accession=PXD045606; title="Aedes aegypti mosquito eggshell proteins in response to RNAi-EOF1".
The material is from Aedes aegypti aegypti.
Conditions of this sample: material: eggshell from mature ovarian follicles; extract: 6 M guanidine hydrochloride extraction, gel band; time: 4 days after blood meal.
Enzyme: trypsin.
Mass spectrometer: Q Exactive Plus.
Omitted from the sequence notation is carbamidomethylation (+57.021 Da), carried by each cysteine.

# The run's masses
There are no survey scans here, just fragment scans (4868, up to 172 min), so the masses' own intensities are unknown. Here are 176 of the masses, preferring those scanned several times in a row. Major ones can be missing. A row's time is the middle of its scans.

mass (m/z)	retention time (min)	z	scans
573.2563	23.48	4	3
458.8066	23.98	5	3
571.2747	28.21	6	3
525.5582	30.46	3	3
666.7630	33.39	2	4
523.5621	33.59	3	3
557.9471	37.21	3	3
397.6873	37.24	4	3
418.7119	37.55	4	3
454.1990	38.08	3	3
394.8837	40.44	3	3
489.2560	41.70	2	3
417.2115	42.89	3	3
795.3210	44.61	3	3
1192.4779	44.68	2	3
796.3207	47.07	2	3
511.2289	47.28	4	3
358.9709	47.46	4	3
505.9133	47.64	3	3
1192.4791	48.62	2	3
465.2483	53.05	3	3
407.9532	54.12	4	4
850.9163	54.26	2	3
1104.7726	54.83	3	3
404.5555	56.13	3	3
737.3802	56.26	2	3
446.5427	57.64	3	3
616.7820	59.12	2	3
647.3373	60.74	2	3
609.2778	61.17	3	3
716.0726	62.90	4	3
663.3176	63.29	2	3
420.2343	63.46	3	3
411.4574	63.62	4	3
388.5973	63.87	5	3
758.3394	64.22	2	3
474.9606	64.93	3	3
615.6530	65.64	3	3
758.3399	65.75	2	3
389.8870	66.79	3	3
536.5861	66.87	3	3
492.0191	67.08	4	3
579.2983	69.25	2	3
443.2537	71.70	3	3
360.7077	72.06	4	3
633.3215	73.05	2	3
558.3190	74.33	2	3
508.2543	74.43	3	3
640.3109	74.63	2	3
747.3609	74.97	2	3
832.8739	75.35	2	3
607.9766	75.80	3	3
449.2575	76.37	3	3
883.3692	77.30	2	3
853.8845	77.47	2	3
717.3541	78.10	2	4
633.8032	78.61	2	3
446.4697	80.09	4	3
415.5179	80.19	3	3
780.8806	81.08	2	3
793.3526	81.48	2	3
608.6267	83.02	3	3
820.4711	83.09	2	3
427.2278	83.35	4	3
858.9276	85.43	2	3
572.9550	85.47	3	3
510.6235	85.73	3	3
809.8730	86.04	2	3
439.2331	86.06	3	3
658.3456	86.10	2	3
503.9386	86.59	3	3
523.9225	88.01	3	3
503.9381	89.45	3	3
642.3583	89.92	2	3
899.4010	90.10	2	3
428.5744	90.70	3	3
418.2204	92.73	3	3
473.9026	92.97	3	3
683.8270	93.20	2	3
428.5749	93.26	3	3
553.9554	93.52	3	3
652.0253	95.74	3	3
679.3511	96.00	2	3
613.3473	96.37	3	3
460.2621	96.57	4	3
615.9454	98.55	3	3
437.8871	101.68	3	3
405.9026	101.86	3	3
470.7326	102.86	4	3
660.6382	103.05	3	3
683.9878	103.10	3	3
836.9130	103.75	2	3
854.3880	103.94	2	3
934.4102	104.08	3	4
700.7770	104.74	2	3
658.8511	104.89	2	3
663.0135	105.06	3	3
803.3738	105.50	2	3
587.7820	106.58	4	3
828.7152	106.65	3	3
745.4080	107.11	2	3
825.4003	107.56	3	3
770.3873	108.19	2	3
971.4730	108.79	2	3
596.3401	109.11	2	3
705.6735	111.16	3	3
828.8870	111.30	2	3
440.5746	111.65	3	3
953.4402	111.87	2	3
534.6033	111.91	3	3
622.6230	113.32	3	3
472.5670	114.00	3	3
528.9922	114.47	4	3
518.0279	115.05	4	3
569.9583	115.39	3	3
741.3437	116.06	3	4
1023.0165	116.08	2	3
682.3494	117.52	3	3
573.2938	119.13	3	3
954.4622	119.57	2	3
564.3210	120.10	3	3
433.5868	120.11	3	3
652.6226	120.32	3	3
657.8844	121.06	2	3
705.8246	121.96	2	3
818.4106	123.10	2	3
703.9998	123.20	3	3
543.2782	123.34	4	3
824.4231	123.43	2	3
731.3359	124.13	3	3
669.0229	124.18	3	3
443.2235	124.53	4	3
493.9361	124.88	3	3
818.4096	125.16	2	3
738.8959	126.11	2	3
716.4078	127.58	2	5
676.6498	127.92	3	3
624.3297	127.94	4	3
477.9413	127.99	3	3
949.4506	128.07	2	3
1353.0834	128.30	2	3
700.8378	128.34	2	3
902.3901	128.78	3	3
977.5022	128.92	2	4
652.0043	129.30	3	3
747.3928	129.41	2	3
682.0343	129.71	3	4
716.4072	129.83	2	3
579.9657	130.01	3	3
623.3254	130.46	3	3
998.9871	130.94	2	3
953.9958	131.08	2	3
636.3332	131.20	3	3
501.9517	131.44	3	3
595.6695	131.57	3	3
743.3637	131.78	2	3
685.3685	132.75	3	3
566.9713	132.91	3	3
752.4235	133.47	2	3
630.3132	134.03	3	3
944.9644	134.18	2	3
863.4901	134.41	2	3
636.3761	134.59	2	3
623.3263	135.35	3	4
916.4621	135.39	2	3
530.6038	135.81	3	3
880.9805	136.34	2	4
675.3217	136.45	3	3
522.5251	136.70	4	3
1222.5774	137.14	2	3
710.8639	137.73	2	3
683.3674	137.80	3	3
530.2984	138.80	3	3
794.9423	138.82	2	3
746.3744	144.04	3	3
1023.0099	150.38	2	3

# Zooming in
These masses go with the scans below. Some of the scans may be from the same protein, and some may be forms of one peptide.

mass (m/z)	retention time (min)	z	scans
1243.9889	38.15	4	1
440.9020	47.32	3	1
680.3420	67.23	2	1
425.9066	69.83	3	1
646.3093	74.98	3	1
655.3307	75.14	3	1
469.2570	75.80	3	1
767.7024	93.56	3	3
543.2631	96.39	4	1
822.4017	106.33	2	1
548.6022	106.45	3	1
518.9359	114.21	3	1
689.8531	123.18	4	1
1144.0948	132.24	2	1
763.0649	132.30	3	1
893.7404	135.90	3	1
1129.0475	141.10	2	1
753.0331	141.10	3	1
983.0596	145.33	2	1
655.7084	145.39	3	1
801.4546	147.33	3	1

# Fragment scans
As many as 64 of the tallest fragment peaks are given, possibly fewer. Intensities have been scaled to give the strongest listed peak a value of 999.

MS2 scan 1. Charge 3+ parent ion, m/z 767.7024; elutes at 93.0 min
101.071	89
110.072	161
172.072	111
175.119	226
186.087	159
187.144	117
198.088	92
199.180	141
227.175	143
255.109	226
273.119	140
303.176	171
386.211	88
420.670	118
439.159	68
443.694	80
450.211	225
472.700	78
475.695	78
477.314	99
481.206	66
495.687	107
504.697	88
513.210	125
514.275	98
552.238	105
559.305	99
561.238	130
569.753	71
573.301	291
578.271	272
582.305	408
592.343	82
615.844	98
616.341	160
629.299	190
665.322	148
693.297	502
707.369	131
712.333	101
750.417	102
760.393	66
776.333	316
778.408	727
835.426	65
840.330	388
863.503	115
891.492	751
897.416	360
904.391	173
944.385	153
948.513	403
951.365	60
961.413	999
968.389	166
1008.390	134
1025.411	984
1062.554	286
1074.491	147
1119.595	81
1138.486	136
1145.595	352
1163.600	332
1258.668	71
Best hit: LLLHDDAIGNTLGQM[Oxidation]DQM[Oxidation]QR
Confidence: 99%
Identified fragments: {"175.12": "y(1)", "303.18": "y(2)", "450.21": "y(3)", "578.27": "y(4)", "693.30": "y(5)", "840.33": "y(6)", "420.67": "y(6)++", "968.39": "y(7)", "1025.41": "y(8)", "513.21": "y(8)++", "1138.49": "y(9)", "569.75": "y(9)++", "227.18": "b(2)", "477.31": "b(4)", "592.34": "b(5)", "707.37": "b(6)", "778.41": "b(7)", "891.49": "b(8)", "948.51": "b(9)", "1062.55": "b(10)", "1163.60": "b(11)", "582.31": "b(11)++", "386.21": "y(3)-CH4SO", "514.28": "y(4)-CH4SO", "561.24": "y(4)-NH3", "629.30": "y(5)-CH4SO", "776.33": "y(6)-CH4SO", "904.39": "y(7)-CH4SO", "951.37": "y(7)-NH3", "475.70": "y(7)-H2O++", "961.41": "y(8)-CH4SO", "1008.39": "y(8)-NH3", "481.21": "y(8)-CH4SO++", "504.70": "y(8)-NH3++", "1074.49": "y(9)-CH4SO", "760.39": "b(7)-H2O", "1145.60": "b(11)-H2O", "573.30": "b(11)-H2O++", "1258.67": "b(12)-H2O", "199.18": "a(2)", "750.42": "a(7)", "172.07": "int(GN)", "186.09": "int(GQ)", "255.11": "int(GNT-H2O)", "273.12": "int(GNT)", "439.16": "int(HDDA)", "101.07": "Imm-Q", "110.07": "Imm-H"}

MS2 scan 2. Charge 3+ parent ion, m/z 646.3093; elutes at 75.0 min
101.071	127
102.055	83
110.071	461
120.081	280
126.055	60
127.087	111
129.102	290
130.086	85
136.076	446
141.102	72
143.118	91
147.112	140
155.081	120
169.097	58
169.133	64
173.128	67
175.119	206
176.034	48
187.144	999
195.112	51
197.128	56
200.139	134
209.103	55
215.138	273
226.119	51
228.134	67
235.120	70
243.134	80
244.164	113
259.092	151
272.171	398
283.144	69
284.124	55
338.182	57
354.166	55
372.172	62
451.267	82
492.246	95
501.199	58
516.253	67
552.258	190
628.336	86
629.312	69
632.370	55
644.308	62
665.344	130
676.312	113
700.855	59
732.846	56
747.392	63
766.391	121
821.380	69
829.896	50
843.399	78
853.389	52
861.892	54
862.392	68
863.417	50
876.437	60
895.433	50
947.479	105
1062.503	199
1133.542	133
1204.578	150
Best hit: TIEEIM[Oxidation]AADAEDESLRK
Confidence: 99%
Identified fragments: {"147.11": "y(1)", "632.37": "y(5)", "747.39": "y(6)", "876.44": "y(7)", "947.48": "y(8)", "1062.50": "y(9)", "1133.54": "y(10)", "1204.58": "y(11)", "676.31": "y(12)++", "732.85": "y(13)++", "861.89": "y(15)++", "215.14": "b(2)", "129.10": "y(1)-H2O", "130.09": "y(1)-NH3", "200.14": "y(3)-NH3++", "644.31": "y(12)-CH4SO++", "700.86": "y(13)-CH4SO++", "829.90": "y(15)-CH4SO++", "853.39": "y(15)-NH3++", "197.13": "b(2)-H2O", "187.14": "a(2)", "102.06": "Imm-E", "862.39": "y(15)++ isotope"}

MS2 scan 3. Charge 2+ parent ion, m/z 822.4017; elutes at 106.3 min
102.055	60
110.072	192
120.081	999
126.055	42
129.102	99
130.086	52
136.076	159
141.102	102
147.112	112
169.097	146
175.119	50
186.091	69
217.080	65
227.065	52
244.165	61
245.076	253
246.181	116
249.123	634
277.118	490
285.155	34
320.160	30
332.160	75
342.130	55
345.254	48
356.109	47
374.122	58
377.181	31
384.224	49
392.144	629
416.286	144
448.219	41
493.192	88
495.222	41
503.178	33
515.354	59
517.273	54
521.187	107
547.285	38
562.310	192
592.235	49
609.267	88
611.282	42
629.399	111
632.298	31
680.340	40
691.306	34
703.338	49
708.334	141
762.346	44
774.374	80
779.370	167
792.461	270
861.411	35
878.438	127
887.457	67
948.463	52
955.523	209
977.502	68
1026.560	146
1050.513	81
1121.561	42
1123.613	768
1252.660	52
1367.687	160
Best hit: FEDEPAYYNVAVVK
Confidence: 99%
Identified fragments: {"147.11": "y(1)", "246.18": "y(2)", "416.29": "y(4)", "515.35": "y(5)", "629.40": "y(6)", "792.46": "y(7)", "955.52": "y(8)", "1026.56": "y(9)", "1123.61": "y(10)", "562.31": "y(10)++", "1252.66": "y(11)", "1367.69": "y(12)", "277.12": "b(2)", "392.14": "b(3)", "521.19": "b(4)", "129.10": "y(1)-H2O", "130.09": "y(1)-NH3", "503.18": "b(4)-H2O", "249.12": "a(2)", "493.19": "a(4)", "141.10": "int(PA-CO)", "169.10": "int(PA)", "217.08": "int(ED-CO)", "227.07": "int(ED-H2O)", "245.08": "int(ED)", "285.16": "int(NVA)", "332.16": "int(PAY)", "342.13": "int(DEP)", "356.11": "int(EDE-H2O)", "374.12": "int(EDE)", "377.18": "int(YNV)", "384.22": "int(NVAV)", "448.22": "int(YNVA)", "495.22": "int(PAYY)", "609.27": "int(PAYYN)", "708.33": "int(PAYYNV)", "102.06": "Imm-E", "120.08": "Imm-F", "136.08": "Imm-Y"}

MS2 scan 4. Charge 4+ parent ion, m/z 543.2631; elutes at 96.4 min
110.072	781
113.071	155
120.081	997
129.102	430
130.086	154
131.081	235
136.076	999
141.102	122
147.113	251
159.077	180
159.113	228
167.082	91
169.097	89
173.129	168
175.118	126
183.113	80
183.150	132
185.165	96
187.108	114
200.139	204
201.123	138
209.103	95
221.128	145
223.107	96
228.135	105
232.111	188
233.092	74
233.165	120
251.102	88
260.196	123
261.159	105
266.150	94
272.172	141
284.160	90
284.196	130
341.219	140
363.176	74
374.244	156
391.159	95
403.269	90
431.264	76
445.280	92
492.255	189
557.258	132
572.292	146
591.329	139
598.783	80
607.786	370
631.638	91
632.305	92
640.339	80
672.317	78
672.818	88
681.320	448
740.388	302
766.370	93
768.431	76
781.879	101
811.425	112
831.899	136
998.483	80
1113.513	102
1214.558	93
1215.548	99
Best hit: GTYSVTSLFTDDDKNEHLK
Confidence: 99%
Identified fragments: {"147.11": "y(1)", "260.20": "y(2)", "640.34": "y(5)", "768.43": "y(6)", "998.48": "y(8)", "1113.51": "y(9)", "557.26": "y(9)++", "1214.56": "y(10)", "607.79": "y(10)++", "681.32": "y(11)++", "831.90": "y(14)++", "159.08": "b(2)", "129.10": "y(1)-H2O", "130.09": "y(1)-NH3", "598.78": "y(10)-H2O++", "672.32": "y(11)-H2O++", "391.16": "b(4)-H2O", "131.08": "a(2)", "159.11": "int(SV-CO)", "169.10": "int(SV-H2O)", "173.13": "int(VT-CO)", "183.11": "int(VT-H2O)", "187.11": "int(SV)", "201.12": "int(VT)", "223.11": "int(YS-CO)", "233.09": "int(YS-H2O)", "233.17": "int(LF-CO)", "251.10": "int(YS)", "261.16": "int(LF)", "110.07": "Imm-H", "120.08": "Imm-F", "136.08": "Imm-Y", "672.82": "y(11)-H2O++ isotope"}

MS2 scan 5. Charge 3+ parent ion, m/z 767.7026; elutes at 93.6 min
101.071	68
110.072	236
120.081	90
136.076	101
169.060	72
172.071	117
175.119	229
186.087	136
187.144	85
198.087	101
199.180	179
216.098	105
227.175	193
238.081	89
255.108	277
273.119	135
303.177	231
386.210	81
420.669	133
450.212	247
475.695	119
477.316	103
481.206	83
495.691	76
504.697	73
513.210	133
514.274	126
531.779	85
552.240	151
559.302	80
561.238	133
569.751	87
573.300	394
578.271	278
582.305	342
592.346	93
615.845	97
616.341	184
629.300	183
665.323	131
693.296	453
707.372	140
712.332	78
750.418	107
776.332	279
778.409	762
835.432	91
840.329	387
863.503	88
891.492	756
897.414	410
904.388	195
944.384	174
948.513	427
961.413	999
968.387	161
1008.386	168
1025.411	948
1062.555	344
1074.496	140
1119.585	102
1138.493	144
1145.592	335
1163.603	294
The same precursor as scan 1. Shared peaks include scan 1's y(5), y(6), y(6)++, y(7), y(8), y(8)++, y(9) and y(9)++.
Best hit: LLLHDDAIGNTLGQM[Oxidation]DQM[Oxidation]QR
Confidence: 99%
Identified fragments: {"175.12": "y(1)", "303.18": "y(2)", "450.21": "y(3)", "578.27": "y(4)", "693.30": "y(5)", "840.33": "y(6)", "420.67": "y(6)++", "968.39": "y(7)", "1025.41": "y(8)", "513.21": "y(8)++", "1138.49": "y(9)", "569.75": "y(9)++", "227.18": "b(2)", "477.32": "b(4)", "592.35": "b(5)", "707.37": "b(6)", "778.41": "b(7)", "891.49": "b(8)", "948.51": "b(9)", "1062.56": "b(10)", "531.78": "b(10)++", "1163.60": "b(11)", "582.31": "b(11)++", "514.27": "y(4)-CH4SO", "561.24": "y(4)-NH3", "629.30": "y(5)-CH4SO", "776.33": "y(6)-CH4SO", "475.70": "y(7)-H2O++", "961.41": "y(8)-CH4SO", "1008.39": "y(8)-NH3", "504.70": "y(8)-NH3++", "1074.50": "y(9)-CH4SO", "904.39": "y(16)-NH3++", "1145.59": "b(11)-H2O", "573.30": "b(11)-H2O++", "199.18": "a(2)", "750.42": "a(7)", "863.50": "a(8)", "172.07": "int(GN)", "186.09": "int(GQ)", "198.09": "int(NT-H2O)", "216.10": "int(NT)", "255.11": "int(GNT-H2O)", "273.12": "int(GNT)", "481.21": "int(LHDD)", "101.07": "Imm-Q", "110.07": "Imm-H"}

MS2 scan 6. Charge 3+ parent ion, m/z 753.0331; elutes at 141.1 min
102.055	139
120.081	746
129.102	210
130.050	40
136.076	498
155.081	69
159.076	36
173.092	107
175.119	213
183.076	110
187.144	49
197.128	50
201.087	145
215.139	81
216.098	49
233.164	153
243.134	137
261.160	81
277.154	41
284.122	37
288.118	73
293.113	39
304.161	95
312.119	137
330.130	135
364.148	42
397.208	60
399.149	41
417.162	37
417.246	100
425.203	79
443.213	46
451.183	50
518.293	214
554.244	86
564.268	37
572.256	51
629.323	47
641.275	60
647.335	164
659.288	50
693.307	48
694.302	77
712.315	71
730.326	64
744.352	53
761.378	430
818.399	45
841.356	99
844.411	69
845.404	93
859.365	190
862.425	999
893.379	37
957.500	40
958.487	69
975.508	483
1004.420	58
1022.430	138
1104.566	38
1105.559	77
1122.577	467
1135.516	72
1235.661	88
Best hit: EAELESAEYLFITNETLER
Confidence: 99%
Identified fragments: {"175.12": "y(1)", "304.16": "y(2)", "417.25": "y(3)", "518.29": "y(4)", "647.34": "y(5)", "761.38": "y(6)", "862.43": "y(7)", "975.51": "y(8)", "1122.58": "y(9)", "1235.66": "y(10)", "201.09": "b(2)", "330.13": "b(3)", "443.21": "b(4)", "572.26": "b(5)", "659.29": "b(6)", "730.33": "b(7)", "859.37": "b(8)", "1022.43": "b(9)", "1135.52": "b(10)", "629.32": "y(5)-H2O", "744.35": "y(6)-NH3", "844.41": "y(7)-H2O", "845.40": "y(7)-NH3", "957.50": "y(8)-H2O", "958.49": "y(8)-NH3", "1104.57": "y(9)-H2O", "1105.56": "y(9)-NH3", "183.08": "b(2)-H2O", "312.12": "b(3)-H2O", "425.20": "b(4)-H2O", "554.24": "b(5)-H2O", "641.28": "b(6)-H2O", "712.32": "b(7)-H2O", "841.36": "b(8)-H2O", "1004.42": "b(9)-H2O", "102.06": "a(1)", "173.09": "a(2)", "159.08": "int(SA)", "187.14": "int(IT-CO)", "197.13": "int(IT-H2O)", "215.14": "int(IT)", "216.10": "int(TN)", "233.16": "int(LF-CO)", "243.13": "int(EL)", "261.16": "int(LF)", "277.15": "int(YL)", "288.12": "int(ESA)", "293.11": "int(EY)", "364.15": "int(AEY)", "417.16": "int(ESAE)", "451.18": "int(SAEY)", "120.08": "Imm-F", "136.08": "Imm-Y"}

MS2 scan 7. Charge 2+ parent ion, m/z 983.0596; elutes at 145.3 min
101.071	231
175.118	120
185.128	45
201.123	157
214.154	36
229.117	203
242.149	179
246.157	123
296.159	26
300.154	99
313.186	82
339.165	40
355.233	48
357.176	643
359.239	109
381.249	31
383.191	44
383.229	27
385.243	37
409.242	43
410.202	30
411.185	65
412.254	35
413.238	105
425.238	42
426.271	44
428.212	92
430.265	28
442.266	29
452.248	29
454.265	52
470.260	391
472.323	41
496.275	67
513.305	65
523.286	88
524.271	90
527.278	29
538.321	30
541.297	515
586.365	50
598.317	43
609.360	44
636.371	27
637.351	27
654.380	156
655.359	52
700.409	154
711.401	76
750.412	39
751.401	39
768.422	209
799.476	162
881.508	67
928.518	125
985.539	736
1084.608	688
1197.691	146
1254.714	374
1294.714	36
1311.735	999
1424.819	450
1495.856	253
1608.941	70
Best hit: DLQLALGGIVGEVNNLLAR
Confidence: 99%
Identified fragments: {"175.12": "y(1)", "246.16": "y(2)", "359.24": "y(3)", "472.32": "y(4)", "586.37": "y(5)", "700.41": "y(6)", "799.48": "y(7)", "928.52": "y(8)", "985.54": "y(9)", "1084.61": "y(10)", "1197.69": "y(11)", "1254.71": "y(12)", "1311.74": "y(13)", "1424.82": "y(14)", "1495.86": "y(15)", "1608.94": "y(16)", "229.12": "b(2)", "357.18": "b(3)", "470.26": "b(4)", "541.30": "b(5)", "654.38": "b(6)", "711.40": "b(7)", "768.42": "b(8)", "881.51": "b(9)", "1294.71": "y(13)-NH3", "339.17": "b(3)-H2O", "452.25": "b(4)-H2O", "523.29": "b(5)-H2O", "524.27": "b(5)-NH3", "636.37": "b(6)-H2O", "637.35": "b(6)-NH3", "750.41": "b(8)-H2O", "751.40": "b(8)-NH3", "201.12": "a(2)", "442.27": "a(4)", "513.31": "a(5)", "185.13": "int(LA)", "214.15": "int(LQ-CO)", "242.15": "int(LQ)", "313.19": "int(QLA)", "355.23": "int(LQL)", "412.25": "int(NLLA)", "426.27": "int(LQLA)", "101.07": "Imm-Q"}

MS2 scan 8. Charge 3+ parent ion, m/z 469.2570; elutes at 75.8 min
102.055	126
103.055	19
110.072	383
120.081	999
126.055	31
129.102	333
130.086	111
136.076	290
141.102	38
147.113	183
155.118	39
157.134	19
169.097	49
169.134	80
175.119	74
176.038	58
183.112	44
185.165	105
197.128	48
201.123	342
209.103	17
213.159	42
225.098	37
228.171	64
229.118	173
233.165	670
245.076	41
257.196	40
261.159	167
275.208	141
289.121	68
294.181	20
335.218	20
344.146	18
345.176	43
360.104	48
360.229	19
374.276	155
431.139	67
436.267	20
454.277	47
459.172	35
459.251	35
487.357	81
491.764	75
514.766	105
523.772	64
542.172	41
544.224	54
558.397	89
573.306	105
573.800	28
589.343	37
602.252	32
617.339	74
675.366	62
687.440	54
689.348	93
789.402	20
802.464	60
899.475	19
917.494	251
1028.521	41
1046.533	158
Best hit: FIVEDDEAIVKK
Confidence: 99%
Identified fragments: {"147.11": "y(1)", "275.21": "y(2)", "374.28": "y(3)", "487.36": "y(4)", "558.40": "y(5)", "687.44": "y(6)", "802.46": "y(7)", "917.49": "y(8)", "459.25": "y(8)++", "1046.53": "y(9)", "523.77": "y(9)++", "573.31": "y(10)++", "261.16": "b(2)", "360.23": "b(3)", "129.10": "y(1)-H2O", "130.09": "y(1)-NH3", "257.20": "y(2)-H2O", "335.22": "y(6)-H2O++", "899.48": "y(8)-H2O", "1028.52": "y(9)-H2O", "514.77": "y(9)-H2O++", "233.17": "a(2)", "185.17": "int(IV-CO)", "201.12": "int(VE-CO)", "213.16": "int(IV)", "228.17": "int(VK)", "229.12": "int(VE)", "245.08": "int(ED)", "344.15": "int(VED)", "360.10": "int(EDD)", "431.14": "int(DDEA)", "459.17": "int(VEDD)", "102.06": "Imm-E", "120.08": "Imm-F"}

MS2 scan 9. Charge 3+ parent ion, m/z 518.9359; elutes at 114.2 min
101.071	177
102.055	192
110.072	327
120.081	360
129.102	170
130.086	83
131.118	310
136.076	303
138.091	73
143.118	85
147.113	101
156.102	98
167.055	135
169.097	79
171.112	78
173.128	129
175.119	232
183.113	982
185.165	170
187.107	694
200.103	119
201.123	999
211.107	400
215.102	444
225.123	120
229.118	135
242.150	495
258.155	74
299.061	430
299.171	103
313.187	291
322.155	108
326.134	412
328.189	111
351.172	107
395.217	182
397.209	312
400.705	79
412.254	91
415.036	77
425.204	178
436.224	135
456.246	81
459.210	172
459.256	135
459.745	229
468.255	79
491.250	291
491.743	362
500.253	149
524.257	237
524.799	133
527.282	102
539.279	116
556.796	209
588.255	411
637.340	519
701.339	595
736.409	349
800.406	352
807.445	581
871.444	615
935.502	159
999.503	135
Best hit: EVDVLQAVIEHM[Oxidation]R
Confidence: 99%
Identified fragments: {"175.12": "y(1)", "322.16": "y(2)", "459.21": "y(3)", "588.26": "y(4)", "701.34": "y(5)", "351.17": "y(5)++", "800.41": "y(6)", "400.71": "y(6)++", "871.44": "y(7)", "436.22": "y(7)++", "999.50": "y(8)", "500.25": "y(8)++", "556.80": "y(9)++", "229.12": "b(2)", "258.16": "y(2)-CH4SO", "524.26": "y(4)-CH4SO", "637.34": "y(5)-CH4SO", "736.41": "y(6)-CH4SO", "807.45": "y(7)-CH4SO", "935.50": "y(8)-CH4SO", "468.26": "y(8)-CH4SO++", "491.25": "y(8)-H2O++", "491.74": "y(8)-NH3++", "524.80": "y(9)-CH4SO++", "211.11": "b(2)-H2O", "326.13": "b(3)-H2O", "425.20": "b(4)-H2O", "102.06": "a(1)", "201.12": "a(2)", "143.12": "int(AV-CO)", "171.11": "int(AV)", "187.11": "int(VD-CO)", "200.10": "int(QA)", "215.10": "int(VD)", "242.15": "int(LQ)", "299.17": "int(QAV)", "313.19": "int(LQA)", "412.25": "int(VLQA)", "456.25": "int(DVLQ)", "101.07": "Imm-Q", "110.07": "Imm-H"}

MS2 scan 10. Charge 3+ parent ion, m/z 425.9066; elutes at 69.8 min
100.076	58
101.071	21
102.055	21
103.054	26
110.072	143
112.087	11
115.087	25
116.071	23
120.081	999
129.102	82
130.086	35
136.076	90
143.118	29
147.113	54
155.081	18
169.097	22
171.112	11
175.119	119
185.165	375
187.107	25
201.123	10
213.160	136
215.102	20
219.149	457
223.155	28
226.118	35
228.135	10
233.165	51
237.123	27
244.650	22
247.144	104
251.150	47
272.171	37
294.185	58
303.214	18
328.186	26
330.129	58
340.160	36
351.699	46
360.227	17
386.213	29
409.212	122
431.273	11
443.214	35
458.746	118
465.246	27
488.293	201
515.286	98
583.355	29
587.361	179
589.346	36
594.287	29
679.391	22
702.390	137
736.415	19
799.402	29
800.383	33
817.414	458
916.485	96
Best hit: FVLVDDVGQKR
Confidence: 99%
Identified fragments: {"175.12": "y(1)", "303.21": "y(2)", "431.27": "y(3)", "488.29": "y(4)", "244.65": "y(4)++", "587.36": "y(5)", "294.19": "y(5)++", "702.39": "y(6)", "351.70": "y(6)++", "817.41": "y(7)", "409.21": "y(7)++", "916.49": "y(8)", "458.75": "y(8)++", "515.29": "y(9)++", "247.14": "b(2)", "360.23": "b(3)", "799.40": "y(7)-H2O", "800.38": "y(7)-NH3", "219.15": "a(2)", "185.17": "int(VL-CO)", "187.11": "int(VD-CO)", "213.16": "int(VL)", "215.10": "int(VD)", "328.19": "int(LVD)", "330.13": "int(VDD)", "443.21": "int(LVDD)", "101.07": "Imm-Q", "112.09": "Imm-R-NH3", "120.08": "Imm-F"}

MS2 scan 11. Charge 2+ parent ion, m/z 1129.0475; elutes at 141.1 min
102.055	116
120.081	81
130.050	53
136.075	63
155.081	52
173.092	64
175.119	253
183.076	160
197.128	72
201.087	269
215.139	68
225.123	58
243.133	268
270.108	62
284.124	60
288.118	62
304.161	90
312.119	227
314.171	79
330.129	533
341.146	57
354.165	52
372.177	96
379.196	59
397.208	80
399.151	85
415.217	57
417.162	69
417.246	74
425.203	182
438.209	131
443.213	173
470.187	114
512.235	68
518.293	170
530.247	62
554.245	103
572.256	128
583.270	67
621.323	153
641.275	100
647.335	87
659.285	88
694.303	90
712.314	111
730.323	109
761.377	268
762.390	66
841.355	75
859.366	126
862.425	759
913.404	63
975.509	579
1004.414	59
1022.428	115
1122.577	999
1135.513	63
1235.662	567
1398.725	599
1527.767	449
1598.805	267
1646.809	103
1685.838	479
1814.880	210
The same neutral mass as scan 6, in a different charge state and at about the same time. Recurring here: scan 6's y(3), y(4), y(5), y(6), y(7), y(8), y(9) and y(10).
Best hit: EAELESAEYLFITNETLER
Confidence: 99%
Identified fragments: {"175.12": "y(1)", "304.16": "y(2)", "417.25": "y(3)", "518.29": "y(4)", "647.34": "y(5)", "761.38": "y(6)", "862.43": "y(7)", "975.51": "y(8)", "1122.58": "y(9)", "1235.66": "y(10)", "1398.73": "y(11)", "1527.77": "y(12)", "1598.81": "y(13)", "1685.84": "y(14)", "1814.88": "y(15)", "201.09": "b(2)", "330.13": "b(3)", "443.21": "b(4)", "572.26": "b(5)", "659.29": "b(6)", "730.32": "b(7)", "859.37": "b(8)", "1022.43": "b(9)", "1135.51": "b(10)", "183.08": "b(2)-H2O", "312.12": "b(3)-H2O", "425.20": "b(4)-H2O", "554.25": "b(5)-H2O", "641.28": "b(6)-H2O", "712.31": "b(7)-H2O", "841.36": "b(8)-H2O", "1004.41": "b(9)-H2O", "102.06": "a(1)", "173.09": "a(2)", "415.22": "a(4)", "197.13": "int(IT-H2O)", "215.14": "int(IT)", "225.12": "int(EL-H2O)", "243.13": "int(EL)", "270.11": "int(ESA-H2O)", "288.12": "int(ESA)", "314.17": "int(AEL)", "354.17": "int(ELE-H2O)", "372.18": "int(ELE)", "417.16": "int(ESAE)", "120.08": "Imm-F", "136.08": "Imm-Y"}

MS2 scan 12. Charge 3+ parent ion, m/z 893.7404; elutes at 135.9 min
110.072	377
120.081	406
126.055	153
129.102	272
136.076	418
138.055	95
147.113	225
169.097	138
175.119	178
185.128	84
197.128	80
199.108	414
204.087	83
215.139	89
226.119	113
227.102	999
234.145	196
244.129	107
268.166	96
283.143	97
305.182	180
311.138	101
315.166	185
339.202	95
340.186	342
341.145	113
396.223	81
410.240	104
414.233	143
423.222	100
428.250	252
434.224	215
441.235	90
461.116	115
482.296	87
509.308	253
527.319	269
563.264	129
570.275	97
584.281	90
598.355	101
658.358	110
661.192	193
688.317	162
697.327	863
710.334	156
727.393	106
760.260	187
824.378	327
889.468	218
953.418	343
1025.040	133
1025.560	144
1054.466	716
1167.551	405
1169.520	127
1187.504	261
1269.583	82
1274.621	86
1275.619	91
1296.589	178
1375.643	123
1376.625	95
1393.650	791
Best hit: LATAAVAEDDDDVPELTENFEEASK
Confidence: 99%
Identified fragments: {"147.11": "y(1)", "234.15": "y(2)", "305.18": "y(3)", "434.22": "y(4)", "563.26": "y(5)", "710.33": "y(6)", "824.38": "y(7)", "953.42": "y(8)", "1054.47": "y(9)", "1167.55": "y(10)", "584.28": "y(10)++", "1296.59": "y(11)", "1393.65": "y(12)", "697.33": "y(12)++", "185.13": "b(2)", "428.25": "b(5)", "527.32": "b(6)", "598.36": "b(7)", "727.39": "b(8)", "1187.50": "b(12)", "129.10": "y(1)-H2O", "1375.64": "y(12)-H2O", "1376.63": "y(12)-NH3", "688.32": "y(12)-H2O++", "268.17": "b(3)-H2O", "339.20": "b(4)-H2O", "410.24": "b(5)-H2O", "509.31": "b(6)-H2O", "197.13": "int(VP)", "199.11": "int(PE-CO)", "215.14": "int(LT)", "226.12": "int(ATA-H2O)", "227.10": "int(PE)", "244.13": "int(ATA)", "315.17": "int(ATAA)", "340.19": "int(PEL)", "441.24": "int(PELT)", "461.12": "int(DDDD)", "570.28": "int(PELTE)", "120.08": "Imm-F"}

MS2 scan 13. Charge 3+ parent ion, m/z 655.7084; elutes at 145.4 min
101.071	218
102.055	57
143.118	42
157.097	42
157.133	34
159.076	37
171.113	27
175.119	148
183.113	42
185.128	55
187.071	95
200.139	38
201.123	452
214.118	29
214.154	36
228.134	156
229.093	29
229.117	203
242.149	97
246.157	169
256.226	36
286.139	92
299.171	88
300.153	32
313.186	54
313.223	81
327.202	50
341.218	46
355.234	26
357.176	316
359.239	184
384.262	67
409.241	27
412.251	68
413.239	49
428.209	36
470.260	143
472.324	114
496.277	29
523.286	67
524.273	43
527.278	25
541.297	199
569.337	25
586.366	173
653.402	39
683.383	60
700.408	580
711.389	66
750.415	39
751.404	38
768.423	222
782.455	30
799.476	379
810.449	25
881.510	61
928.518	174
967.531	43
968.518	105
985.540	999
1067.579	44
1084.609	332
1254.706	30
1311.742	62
The same neutral mass as scan 7, at another charge and at about the same time. Shared peaks include that scan's y(5), y(6), y(7), y(8), y(9), y(10), y(12) and y(13).
Best hit: DLQLALGGIVGEVNNLLAR
Confidence: 99%
Identified fragments: {"175.12": "y(1)", "246.16": "y(2)", "359.24": "y(3)", "472.32": "y(4)", "586.37": "y(5)", "700.41": "y(6)", "799.48": "y(7)", "928.52": "y(8)", "985.54": "y(9)", "1084.61": "y(10)", "1254.71": "y(12)", "1311.74": "y(13)", "229.12": "b(2)", "357.18": "b(3)", "470.26": "b(4)", "541.30": "b(5)", "768.42": "b(8)", "881.51": "b(9)", "569.34": "y(5)-NH3", "683.38": "y(6)-NH3", "782.46": "y(7)-NH3", "967.53": "y(9)-H2O", "968.52": "y(9)-NH3", "1067.58": "y(10)-NH3", "523.29": "b(5)-H2O", "524.27": "b(5)-NH3", "750.42": "b(8)-H2O", "751.40": "b(8)-NH3", "201.12": "a(2)", "143.12": "int(LG-CO)", "157.10": "int(VG)", "157.13": "int(LA-CO)", "159.08": "int(GE-CO)", "171.11": "int(LG)", "185.13": "int(LA)", "187.07": "int(GE)", "200.14": "int(NL-CO)", "214.12": "int(VN)", "214.15": "int(LQ-CO)", "228.13": "int(NL)", "229.09": "int(NN)", "242.15": "int(LQ)", "286.14": "int(VGE)", "299.17": "int(ALGG)", "313.19": "int(QLA)", "327.20": "int(GGIV)", "341.22": "int(NLL)", "355.23": "int(LQL)", "101.07": "Imm-Q", "102.06": "Imm-E"}

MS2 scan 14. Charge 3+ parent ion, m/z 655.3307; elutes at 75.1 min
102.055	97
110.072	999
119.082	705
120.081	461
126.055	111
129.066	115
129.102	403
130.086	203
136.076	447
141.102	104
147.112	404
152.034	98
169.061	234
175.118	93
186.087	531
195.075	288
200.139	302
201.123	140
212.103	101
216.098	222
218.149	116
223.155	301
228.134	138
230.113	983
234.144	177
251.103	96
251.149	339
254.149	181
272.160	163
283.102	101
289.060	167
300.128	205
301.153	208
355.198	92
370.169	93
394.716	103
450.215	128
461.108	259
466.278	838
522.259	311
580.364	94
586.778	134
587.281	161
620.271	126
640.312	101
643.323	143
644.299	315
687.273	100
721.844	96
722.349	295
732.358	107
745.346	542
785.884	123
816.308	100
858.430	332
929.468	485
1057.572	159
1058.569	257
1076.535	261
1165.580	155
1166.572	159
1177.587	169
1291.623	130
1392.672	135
Best hit: TQASLATNTFAITGHSESK
Confidence: 99%
Identified fragments: {"147.11": "y(1)", "234.14": "y(2)", "450.22": "y(4)", "587.28": "y(5)", "644.30": "y(6)", "745.35": "y(7)", "858.43": "y(8)", "929.47": "y(9)", "1076.54": "y(10)", "1177.59": "y(11)", "1291.62": "y(12)", "1392.67": "y(13)", "732.36": "y(14)++", "230.11": "b(2)", "301.15": "b(3)", "129.10": "y(1)-H2O", "130.09": "y(1)-NH3", "212.10": "b(2)-H2O", "370.17": "b(4)-H2O", "201.12": "int(SL)", "216.10": "int(TN)", "254.15": "int(ASL-H2O)", "272.16": "int(ASL)", "102.06": "Imm-E", "110.07": "Imm-H", "120.08": "Imm-F"}

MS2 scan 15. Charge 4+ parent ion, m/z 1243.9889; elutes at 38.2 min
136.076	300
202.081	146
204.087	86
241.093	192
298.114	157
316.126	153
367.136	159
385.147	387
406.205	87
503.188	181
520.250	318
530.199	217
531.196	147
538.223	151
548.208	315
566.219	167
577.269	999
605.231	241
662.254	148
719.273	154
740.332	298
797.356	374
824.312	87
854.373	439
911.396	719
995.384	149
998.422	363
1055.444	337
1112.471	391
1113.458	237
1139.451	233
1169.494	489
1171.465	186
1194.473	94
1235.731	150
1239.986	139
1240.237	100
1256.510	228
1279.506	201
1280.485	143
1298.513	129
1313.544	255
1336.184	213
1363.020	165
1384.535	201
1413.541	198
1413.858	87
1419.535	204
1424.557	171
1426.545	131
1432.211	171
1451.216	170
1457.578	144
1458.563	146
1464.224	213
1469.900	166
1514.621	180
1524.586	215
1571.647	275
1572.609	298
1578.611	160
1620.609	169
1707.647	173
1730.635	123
Best hit: no confident match

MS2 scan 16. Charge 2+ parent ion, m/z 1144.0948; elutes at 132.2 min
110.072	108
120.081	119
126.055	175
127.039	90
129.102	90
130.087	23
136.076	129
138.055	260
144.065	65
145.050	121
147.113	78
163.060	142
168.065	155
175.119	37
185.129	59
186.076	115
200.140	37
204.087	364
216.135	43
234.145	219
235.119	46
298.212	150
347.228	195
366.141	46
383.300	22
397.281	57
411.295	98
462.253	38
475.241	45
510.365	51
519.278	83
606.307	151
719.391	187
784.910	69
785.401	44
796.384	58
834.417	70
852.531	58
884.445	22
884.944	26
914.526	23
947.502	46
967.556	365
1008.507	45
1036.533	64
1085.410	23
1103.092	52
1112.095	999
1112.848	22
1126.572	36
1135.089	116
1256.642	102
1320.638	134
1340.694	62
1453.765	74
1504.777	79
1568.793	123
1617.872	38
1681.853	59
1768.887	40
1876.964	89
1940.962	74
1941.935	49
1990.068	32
Best hit: LALLVADRDPM[Oxidation]ELDLSGDISK
Confidence: 99%
Identified fragments: {"147.11": "y(1)", "234.15": "y(2)", "347.23": "y(3)", "462.25": "y(4)", "519.28": "y(5)", "606.31": "y(6)", "719.39": "y(7)", "834.42": "y(8)", "947.50": "y(9)", "1320.64": "y(12)", "796.38": "y(14)++", "185.13": "b(2)", "298.21": "b(3)", "411.30": "b(4)", "510.37": "b(5)", "852.53": "b(8)", "967.56": "b(9)", "1340.69": "b(12)", "1453.77": "b(13)", "1568.79": "b(14)", "784.91": "b(14)++", "1768.89": "b(16)", "1940.96": "b(18)", "129.10": "y(1)-H2O", "130.09": "y(1)-NH3", "216.14": "y(2)-H2O", "1256.64": "y(12)-CH4SO", "1617.87": "b(15)-CH4SO", "1876.96": "b(18)-CH4SO", "383.30": "a(4)", "1112.10": "p-CH4SO++", "1135.09": "p-H2O++", "397.28": "int(ALLV)"}

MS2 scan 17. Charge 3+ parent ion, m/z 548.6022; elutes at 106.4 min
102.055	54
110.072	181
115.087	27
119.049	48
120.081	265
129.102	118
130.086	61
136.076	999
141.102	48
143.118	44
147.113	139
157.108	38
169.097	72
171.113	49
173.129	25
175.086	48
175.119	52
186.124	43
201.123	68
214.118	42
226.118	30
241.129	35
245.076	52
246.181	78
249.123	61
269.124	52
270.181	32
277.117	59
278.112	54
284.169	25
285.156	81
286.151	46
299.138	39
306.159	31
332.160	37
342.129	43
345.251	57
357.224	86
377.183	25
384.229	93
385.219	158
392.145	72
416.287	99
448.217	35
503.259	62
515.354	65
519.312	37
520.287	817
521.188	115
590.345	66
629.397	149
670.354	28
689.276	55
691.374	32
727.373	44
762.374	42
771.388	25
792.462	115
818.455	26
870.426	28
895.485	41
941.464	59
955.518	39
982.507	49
The same neutral mass as scan 3, at another charge and at about the same time. The peaks in common include that scan's b(4), y(1), y(2), y(4), y(5), y(6), y(7) and y(8).
Best hit: FEDEPAYYNVAVVK
Confidence: 99%
Identified fragments: {"147.11": "y(1)", "246.18": "y(2)", "345.25": "y(3)", "173.13": "y(3)++", "416.29": "y(4)", "515.35": "y(5)", "629.40": "y(6)", "792.46": "y(7)", "955.52": "y(8)", "277.12": "b(2)", "392.15": "b(3)", "521.19": "b(4)", "689.28": "b(6)", "129.10": "y(1)-H2O", "130.09": "y(1)-NH3", "249.12": "a(2)", "141.10": "int(PA-CO)", "143.12": "int(VA-CO)", "169.10": "int(PA)", "171.11": "int(VA)", "186.12": "int(NV-CO)", "214.12": "int(NV)", "245.08": "int(ED)", "270.18": "int(VAV)", "278.11": "int(YN)", "285.16": "int(NVA)", "332.16": "int(PAY)", "342.13": "int(DEP)", "377.18": "int(YNV)", "448.22": "int(YNVA)", "102.06": "Imm-E", "120.08": "Imm-F", "136.08": "Imm-Y"}

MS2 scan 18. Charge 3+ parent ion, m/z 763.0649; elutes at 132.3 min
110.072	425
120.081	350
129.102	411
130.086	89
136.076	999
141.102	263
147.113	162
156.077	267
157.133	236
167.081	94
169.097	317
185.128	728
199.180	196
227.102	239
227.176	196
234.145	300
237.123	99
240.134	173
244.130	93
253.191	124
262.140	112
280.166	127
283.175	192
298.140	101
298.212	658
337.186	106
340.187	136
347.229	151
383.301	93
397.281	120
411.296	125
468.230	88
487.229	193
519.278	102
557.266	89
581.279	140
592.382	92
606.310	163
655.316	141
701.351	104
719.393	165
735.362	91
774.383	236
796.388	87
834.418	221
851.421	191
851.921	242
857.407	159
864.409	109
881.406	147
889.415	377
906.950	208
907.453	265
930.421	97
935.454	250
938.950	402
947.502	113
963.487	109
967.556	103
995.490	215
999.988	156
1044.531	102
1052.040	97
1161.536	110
The same neutral mass as scan 16, in a different charge state and at about the same time. Shared peaks include that scan's y(2), y(3), y(5), y(6), y(7), y(8), y(9) and y(14)++.
Best hit: LALLVADRDPM[Oxidation]ELDLSGDISK
Confidence: 99%
Identified fragments: {"147.11": "y(1)", "234.15": "y(2)", "347.23": "y(3)", "519.28": "y(5)", "606.31": "y(6)", "719.39": "y(7)", "834.42": "y(8)", "947.50": "y(9)", "796.39": "y(14)++", "889.42": "y(16)++", "938.95": "y(17)++", "995.49": "y(18)++", "1052.04": "y(19)++", "185.13": "b(2)", "298.21": "b(3)", "411.30": "b(4)", "967.56": "b(9)", "129.10": "y(1)-H2O", "130.09": "y(1)-NH3", "906.95": "y(17)-CH4SO++", "963.49": "y(18)-CH4SO++", "157.13": "a(2)", "383.30": "a(4)", "397.28": "int(ALLV)", "907.45": "y(17)-CH4SO++ isotope"}

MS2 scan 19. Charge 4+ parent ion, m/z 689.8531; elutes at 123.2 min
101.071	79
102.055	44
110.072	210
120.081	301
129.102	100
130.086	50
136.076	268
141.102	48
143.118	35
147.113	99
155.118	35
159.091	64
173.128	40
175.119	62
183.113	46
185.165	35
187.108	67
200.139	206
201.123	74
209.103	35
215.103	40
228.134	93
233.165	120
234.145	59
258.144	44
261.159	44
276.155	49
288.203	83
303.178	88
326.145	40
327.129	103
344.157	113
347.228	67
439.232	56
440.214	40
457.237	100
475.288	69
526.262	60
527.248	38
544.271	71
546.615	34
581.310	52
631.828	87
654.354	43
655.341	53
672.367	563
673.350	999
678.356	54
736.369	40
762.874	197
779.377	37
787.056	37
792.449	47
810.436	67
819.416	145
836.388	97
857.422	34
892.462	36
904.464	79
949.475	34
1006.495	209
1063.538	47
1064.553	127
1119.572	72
Best hit: NIVAHGDELGILFDTHDVHGNLIEK
Confidence: 99%
Identified fragments: {"147.11": "y(1)", "276.16": "y(2)", "810.44": "y(7)", "581.31": "y(10)++", "631.83": "y(11)++", "762.87": "y(13)++", "819.42": "y(14)++", "546.62": "y(14)+++", "904.46": "y(16)++", "787.06": "y(21)+++", "228.13": "b(2)", "836.39": "b(8)", "949.48": "b(9)", "1006.50": "b(10)", "1119.57": "b(11)", "129.10": "y(1)-H2O", "130.09": "y(1)-NH3", "258.14": "y(2)-H2O", "200.14": "a(2)", "102.06": "Imm-E", "110.07": "Imm-H", "120.08": "Imm-F"}

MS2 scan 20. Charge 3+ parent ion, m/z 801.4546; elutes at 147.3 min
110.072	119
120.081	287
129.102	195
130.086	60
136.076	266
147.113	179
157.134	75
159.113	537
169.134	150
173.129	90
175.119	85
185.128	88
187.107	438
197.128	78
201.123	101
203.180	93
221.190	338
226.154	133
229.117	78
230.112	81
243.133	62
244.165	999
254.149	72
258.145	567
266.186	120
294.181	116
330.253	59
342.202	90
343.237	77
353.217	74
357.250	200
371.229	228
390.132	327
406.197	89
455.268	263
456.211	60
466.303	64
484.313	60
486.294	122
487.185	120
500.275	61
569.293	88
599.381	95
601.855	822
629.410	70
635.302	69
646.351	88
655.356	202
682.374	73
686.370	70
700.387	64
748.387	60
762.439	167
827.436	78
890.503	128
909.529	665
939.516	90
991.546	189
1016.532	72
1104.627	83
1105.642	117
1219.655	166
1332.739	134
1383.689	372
Best hit: SVALLDSLGTILDLTQYLEIPK
Confidence: 99%
Identified fragments: {"147.11": "y(1)", "244.17": "y(2)", "357.25": "y(3)", "486.29": "y(4)", "599.38": "y(5)", "762.44": "y(6)", "890.50": "y(7)", "991.55": "y(8)", "1104.63": "y(9)", "1219.66": "y(10)", "1332.74": "y(11)", "187.11": "b(2)", "258.15": "b(3)", "371.23": "b(4)", "484.31": "b(5)", "686.37": "b(7)", "129.10": "y(1)-H2O", "130.09": "y(1)-NH3", "226.15": "y(2)-H2O", "353.22": "b(4)-H2O", "466.30": "b(5)-H2O", "939.52": "b(10)-H2O", "159.11": "a(2)", "157.13": "int(AL-CO)", "173.13": "int(SL-CO)", "185.13": "int(AL)", "201.12": "int(SL)", "229.12": "int(LD)", "230.11": "int(TQ)", "243.13": "int(LE)", "342.20": "int(LLD)", "406.20": "int(YLE)", "136.08": "Imm-Y"}

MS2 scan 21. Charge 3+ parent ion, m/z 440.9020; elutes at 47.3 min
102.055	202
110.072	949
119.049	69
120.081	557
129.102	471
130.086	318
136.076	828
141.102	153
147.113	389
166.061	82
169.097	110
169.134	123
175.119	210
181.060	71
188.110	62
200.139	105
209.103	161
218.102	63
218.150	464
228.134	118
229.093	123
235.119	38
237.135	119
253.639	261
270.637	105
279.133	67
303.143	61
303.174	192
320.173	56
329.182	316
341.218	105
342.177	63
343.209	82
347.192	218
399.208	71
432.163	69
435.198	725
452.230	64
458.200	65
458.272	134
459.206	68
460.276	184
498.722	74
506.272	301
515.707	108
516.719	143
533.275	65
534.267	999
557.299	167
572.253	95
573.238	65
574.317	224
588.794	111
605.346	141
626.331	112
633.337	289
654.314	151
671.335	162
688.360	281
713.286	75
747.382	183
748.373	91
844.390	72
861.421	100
Best hit: YRDVVNNLEAK
Confidence: 99%
Identified fragments: {"147.11": "y(1)", "218.15": "y(2)", "347.19": "y(3)", "460.28": "y(4)", "574.32": "y(5)", "688.36": "y(6)", "320.17": "b(2)", "435.20": "b(3)", "218.10": "b(3)++", "534.27": "b(4)", "633.34": "b(5)", "747.38": "b(6)", "861.42": "b(7)", "129.10": "y(1)-H2O", "130.09": "y(1)-NH3", "200.14": "y(2)-H2O", "329.18": "y(3)-H2O", "671.34": "y(6)-NH3", "303.14": "b(2)-NH3", "844.39": "b(7)-NH3", "506.27": "a(4)", "228.13": "int(NL)", "229.09": "int(NN)", "342.18": "int(NNL)", "102.06": "Imm-E", "136.08": "Imm-Y"}

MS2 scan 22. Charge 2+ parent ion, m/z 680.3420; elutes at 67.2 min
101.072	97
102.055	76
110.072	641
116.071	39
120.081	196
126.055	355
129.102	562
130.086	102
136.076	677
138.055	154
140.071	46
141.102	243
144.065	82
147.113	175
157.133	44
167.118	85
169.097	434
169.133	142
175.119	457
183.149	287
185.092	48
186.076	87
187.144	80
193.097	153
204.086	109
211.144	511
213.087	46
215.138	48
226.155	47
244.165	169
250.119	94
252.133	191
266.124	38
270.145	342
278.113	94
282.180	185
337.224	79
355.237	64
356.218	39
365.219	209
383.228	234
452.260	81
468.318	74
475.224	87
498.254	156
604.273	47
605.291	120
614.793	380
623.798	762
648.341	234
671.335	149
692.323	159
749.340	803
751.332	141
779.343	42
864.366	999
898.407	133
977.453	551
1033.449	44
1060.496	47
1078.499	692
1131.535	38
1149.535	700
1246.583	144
Best hit: LPATLDGSSEVDR
Confidence: 99%
Identified fragments: {"175.12": "y(1)", "605.29": "y(5)", "692.32": "y(6)", "749.34": "y(7)", "864.37": "y(8)", "977.45": "y(9)", "1078.50": "y(10)", "1149.54": "y(11)", "1246.58": "y(12)", "623.80": "y(12)++", "211.14": "b(2)", "282.18": "b(3)", "383.23": "b(4)", "1060.50": "y(10)-H2O", "1131.54": "y(11)-H2O", "614.79": "y(12)-H2O++", "365.22": "b(4)-H2O", "183.15": "a(2)", "671.34": "p-H2O++", "141.10": "int(PA-CO)", "169.10": "int(PA)", "187.14": "int(TL-CO)", "215.14": "int(TL)", "252.13": "int(PAT-H2O)", "270.15": "int(PAT)", "498.25": "int(PATLD)", "102.06": "Imm-E"}

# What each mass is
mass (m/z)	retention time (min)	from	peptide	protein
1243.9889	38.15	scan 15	unknown	-
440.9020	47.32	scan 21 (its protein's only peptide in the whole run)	YRDVVNNLEAK	Large ribosomal subunit protein uL13 (Q1HR63) (rests on one peptide)
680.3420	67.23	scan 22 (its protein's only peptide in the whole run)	LPATLDGSSEVDR	AAEL013395-PB (Q16JB2) (rests on one peptide)
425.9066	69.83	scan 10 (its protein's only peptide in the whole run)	FVLVDDVGQKR	Uncharacterized protein (A0A6I8T8X7) (rests on one peptide)
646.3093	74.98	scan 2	TIEEIM[Oxidation]AADAEDESLRK	Rho GDP-dissociation inhibitor 3 (A0A6I8TN47)
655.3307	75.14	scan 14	TQASLATNTFAITGHSESK	Transcription factor BTF3 (A6KWA6)
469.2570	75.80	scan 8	FIVEDDEAIVKK	AAEL006968-PA (A0A1S4FF39)
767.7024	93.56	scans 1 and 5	LLLHDDAIGNTLGQM[Oxidation]DQM[Oxidation]QR	Uncharacterized protein (A0A6I8T8V3)
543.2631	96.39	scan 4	GTYSVTSLFTDDDKNEHLK	Rho GDP-dissociation inhibitor 3 (A0A6I8TN47)
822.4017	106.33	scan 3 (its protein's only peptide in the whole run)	FEDEPAYYNVAVVK	AAEL013857-PB (Q1DH74) (rests on one peptide)
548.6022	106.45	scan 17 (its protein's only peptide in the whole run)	FEDEPAYYNVAVVK	AAEL013857-PB (Q1DH74) (rests on one peptide)
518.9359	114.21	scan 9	EVDVLQAVIEHM[Oxidation]R	AAEL006968-PA (A0A1S4FF39)
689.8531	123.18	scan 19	NIVAHGDELGILFDTHDVHGNLIEK	AAEL004022-PA (A0A1S4F6J8)
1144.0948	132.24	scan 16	LALLVADRDPM[Oxidation]ELDLSGDISK	Rho GDP-dissociation inhibitor 3 (A0A6I8TN47)
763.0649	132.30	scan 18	LALLVADRDPM[Oxidation]ELDLSGDISK	Rho GDP-dissociation inhibitor 3 (A0A6I8TN47)
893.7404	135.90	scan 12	LATAAVAEDDDDVPELTENFEEASK	Transcription factor BTF3 (A6KWA6)
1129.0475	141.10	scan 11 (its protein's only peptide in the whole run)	EAELESAEYLFITNETLER	AAEL000350-PA (Q17PF5) (rests on one peptide)
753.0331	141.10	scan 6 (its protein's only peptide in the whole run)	EAELESAEYLFITNETLER	AAEL000350-PA (Q17PF5) (rests on one peptide)
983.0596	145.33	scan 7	DLQLALGGIVGEVNNLLAR	Uncharacterized protein (A0A6I8T8V3)
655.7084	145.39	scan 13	DLQLALGGIVGEVNNLLAR	Uncharacterized protein (A0A6I8T8V3)
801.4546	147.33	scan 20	SVALLDSLGTILDLTQYLEIPK	AAEL004022-PA (A0A1S4F6J8)

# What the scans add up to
- Scans 1, 5, 7 and 13: 2 peptides of Uncharacterized protein (5567903, A0A6I8T8V3). These scans cover residues 435-473 of its 570 residues.
- Scans 2, 4, 16 and 18: 3 peptides of Rho GDP-dissociation inhibitor 3 (5577094, A0A6I8TN47). These scans cover residues 28-44, 73-93 and 173-191 of its 203 residues.
- Scans 8 and 9: 2 peptides of AAEL006968-PA (AaeL_AAEL006968, A0A1S4FF39). These scans cover residues 135-146 and 268-280 of its 381 residues.
- Scans 12 and 14: 2 peptides of Transcription factor BTF3 (AaeL_AAEL012271, A6KWA6). These scans cover residues 74-92 and 116-140 of its 156 residues.
- Scans 19 and 20: 2 peptides of AAEL004022-PA (AaeL_AAEL004022, A0A1S4F6J8). These scans cover residues 404-425 and 496-520 of its 636 residues.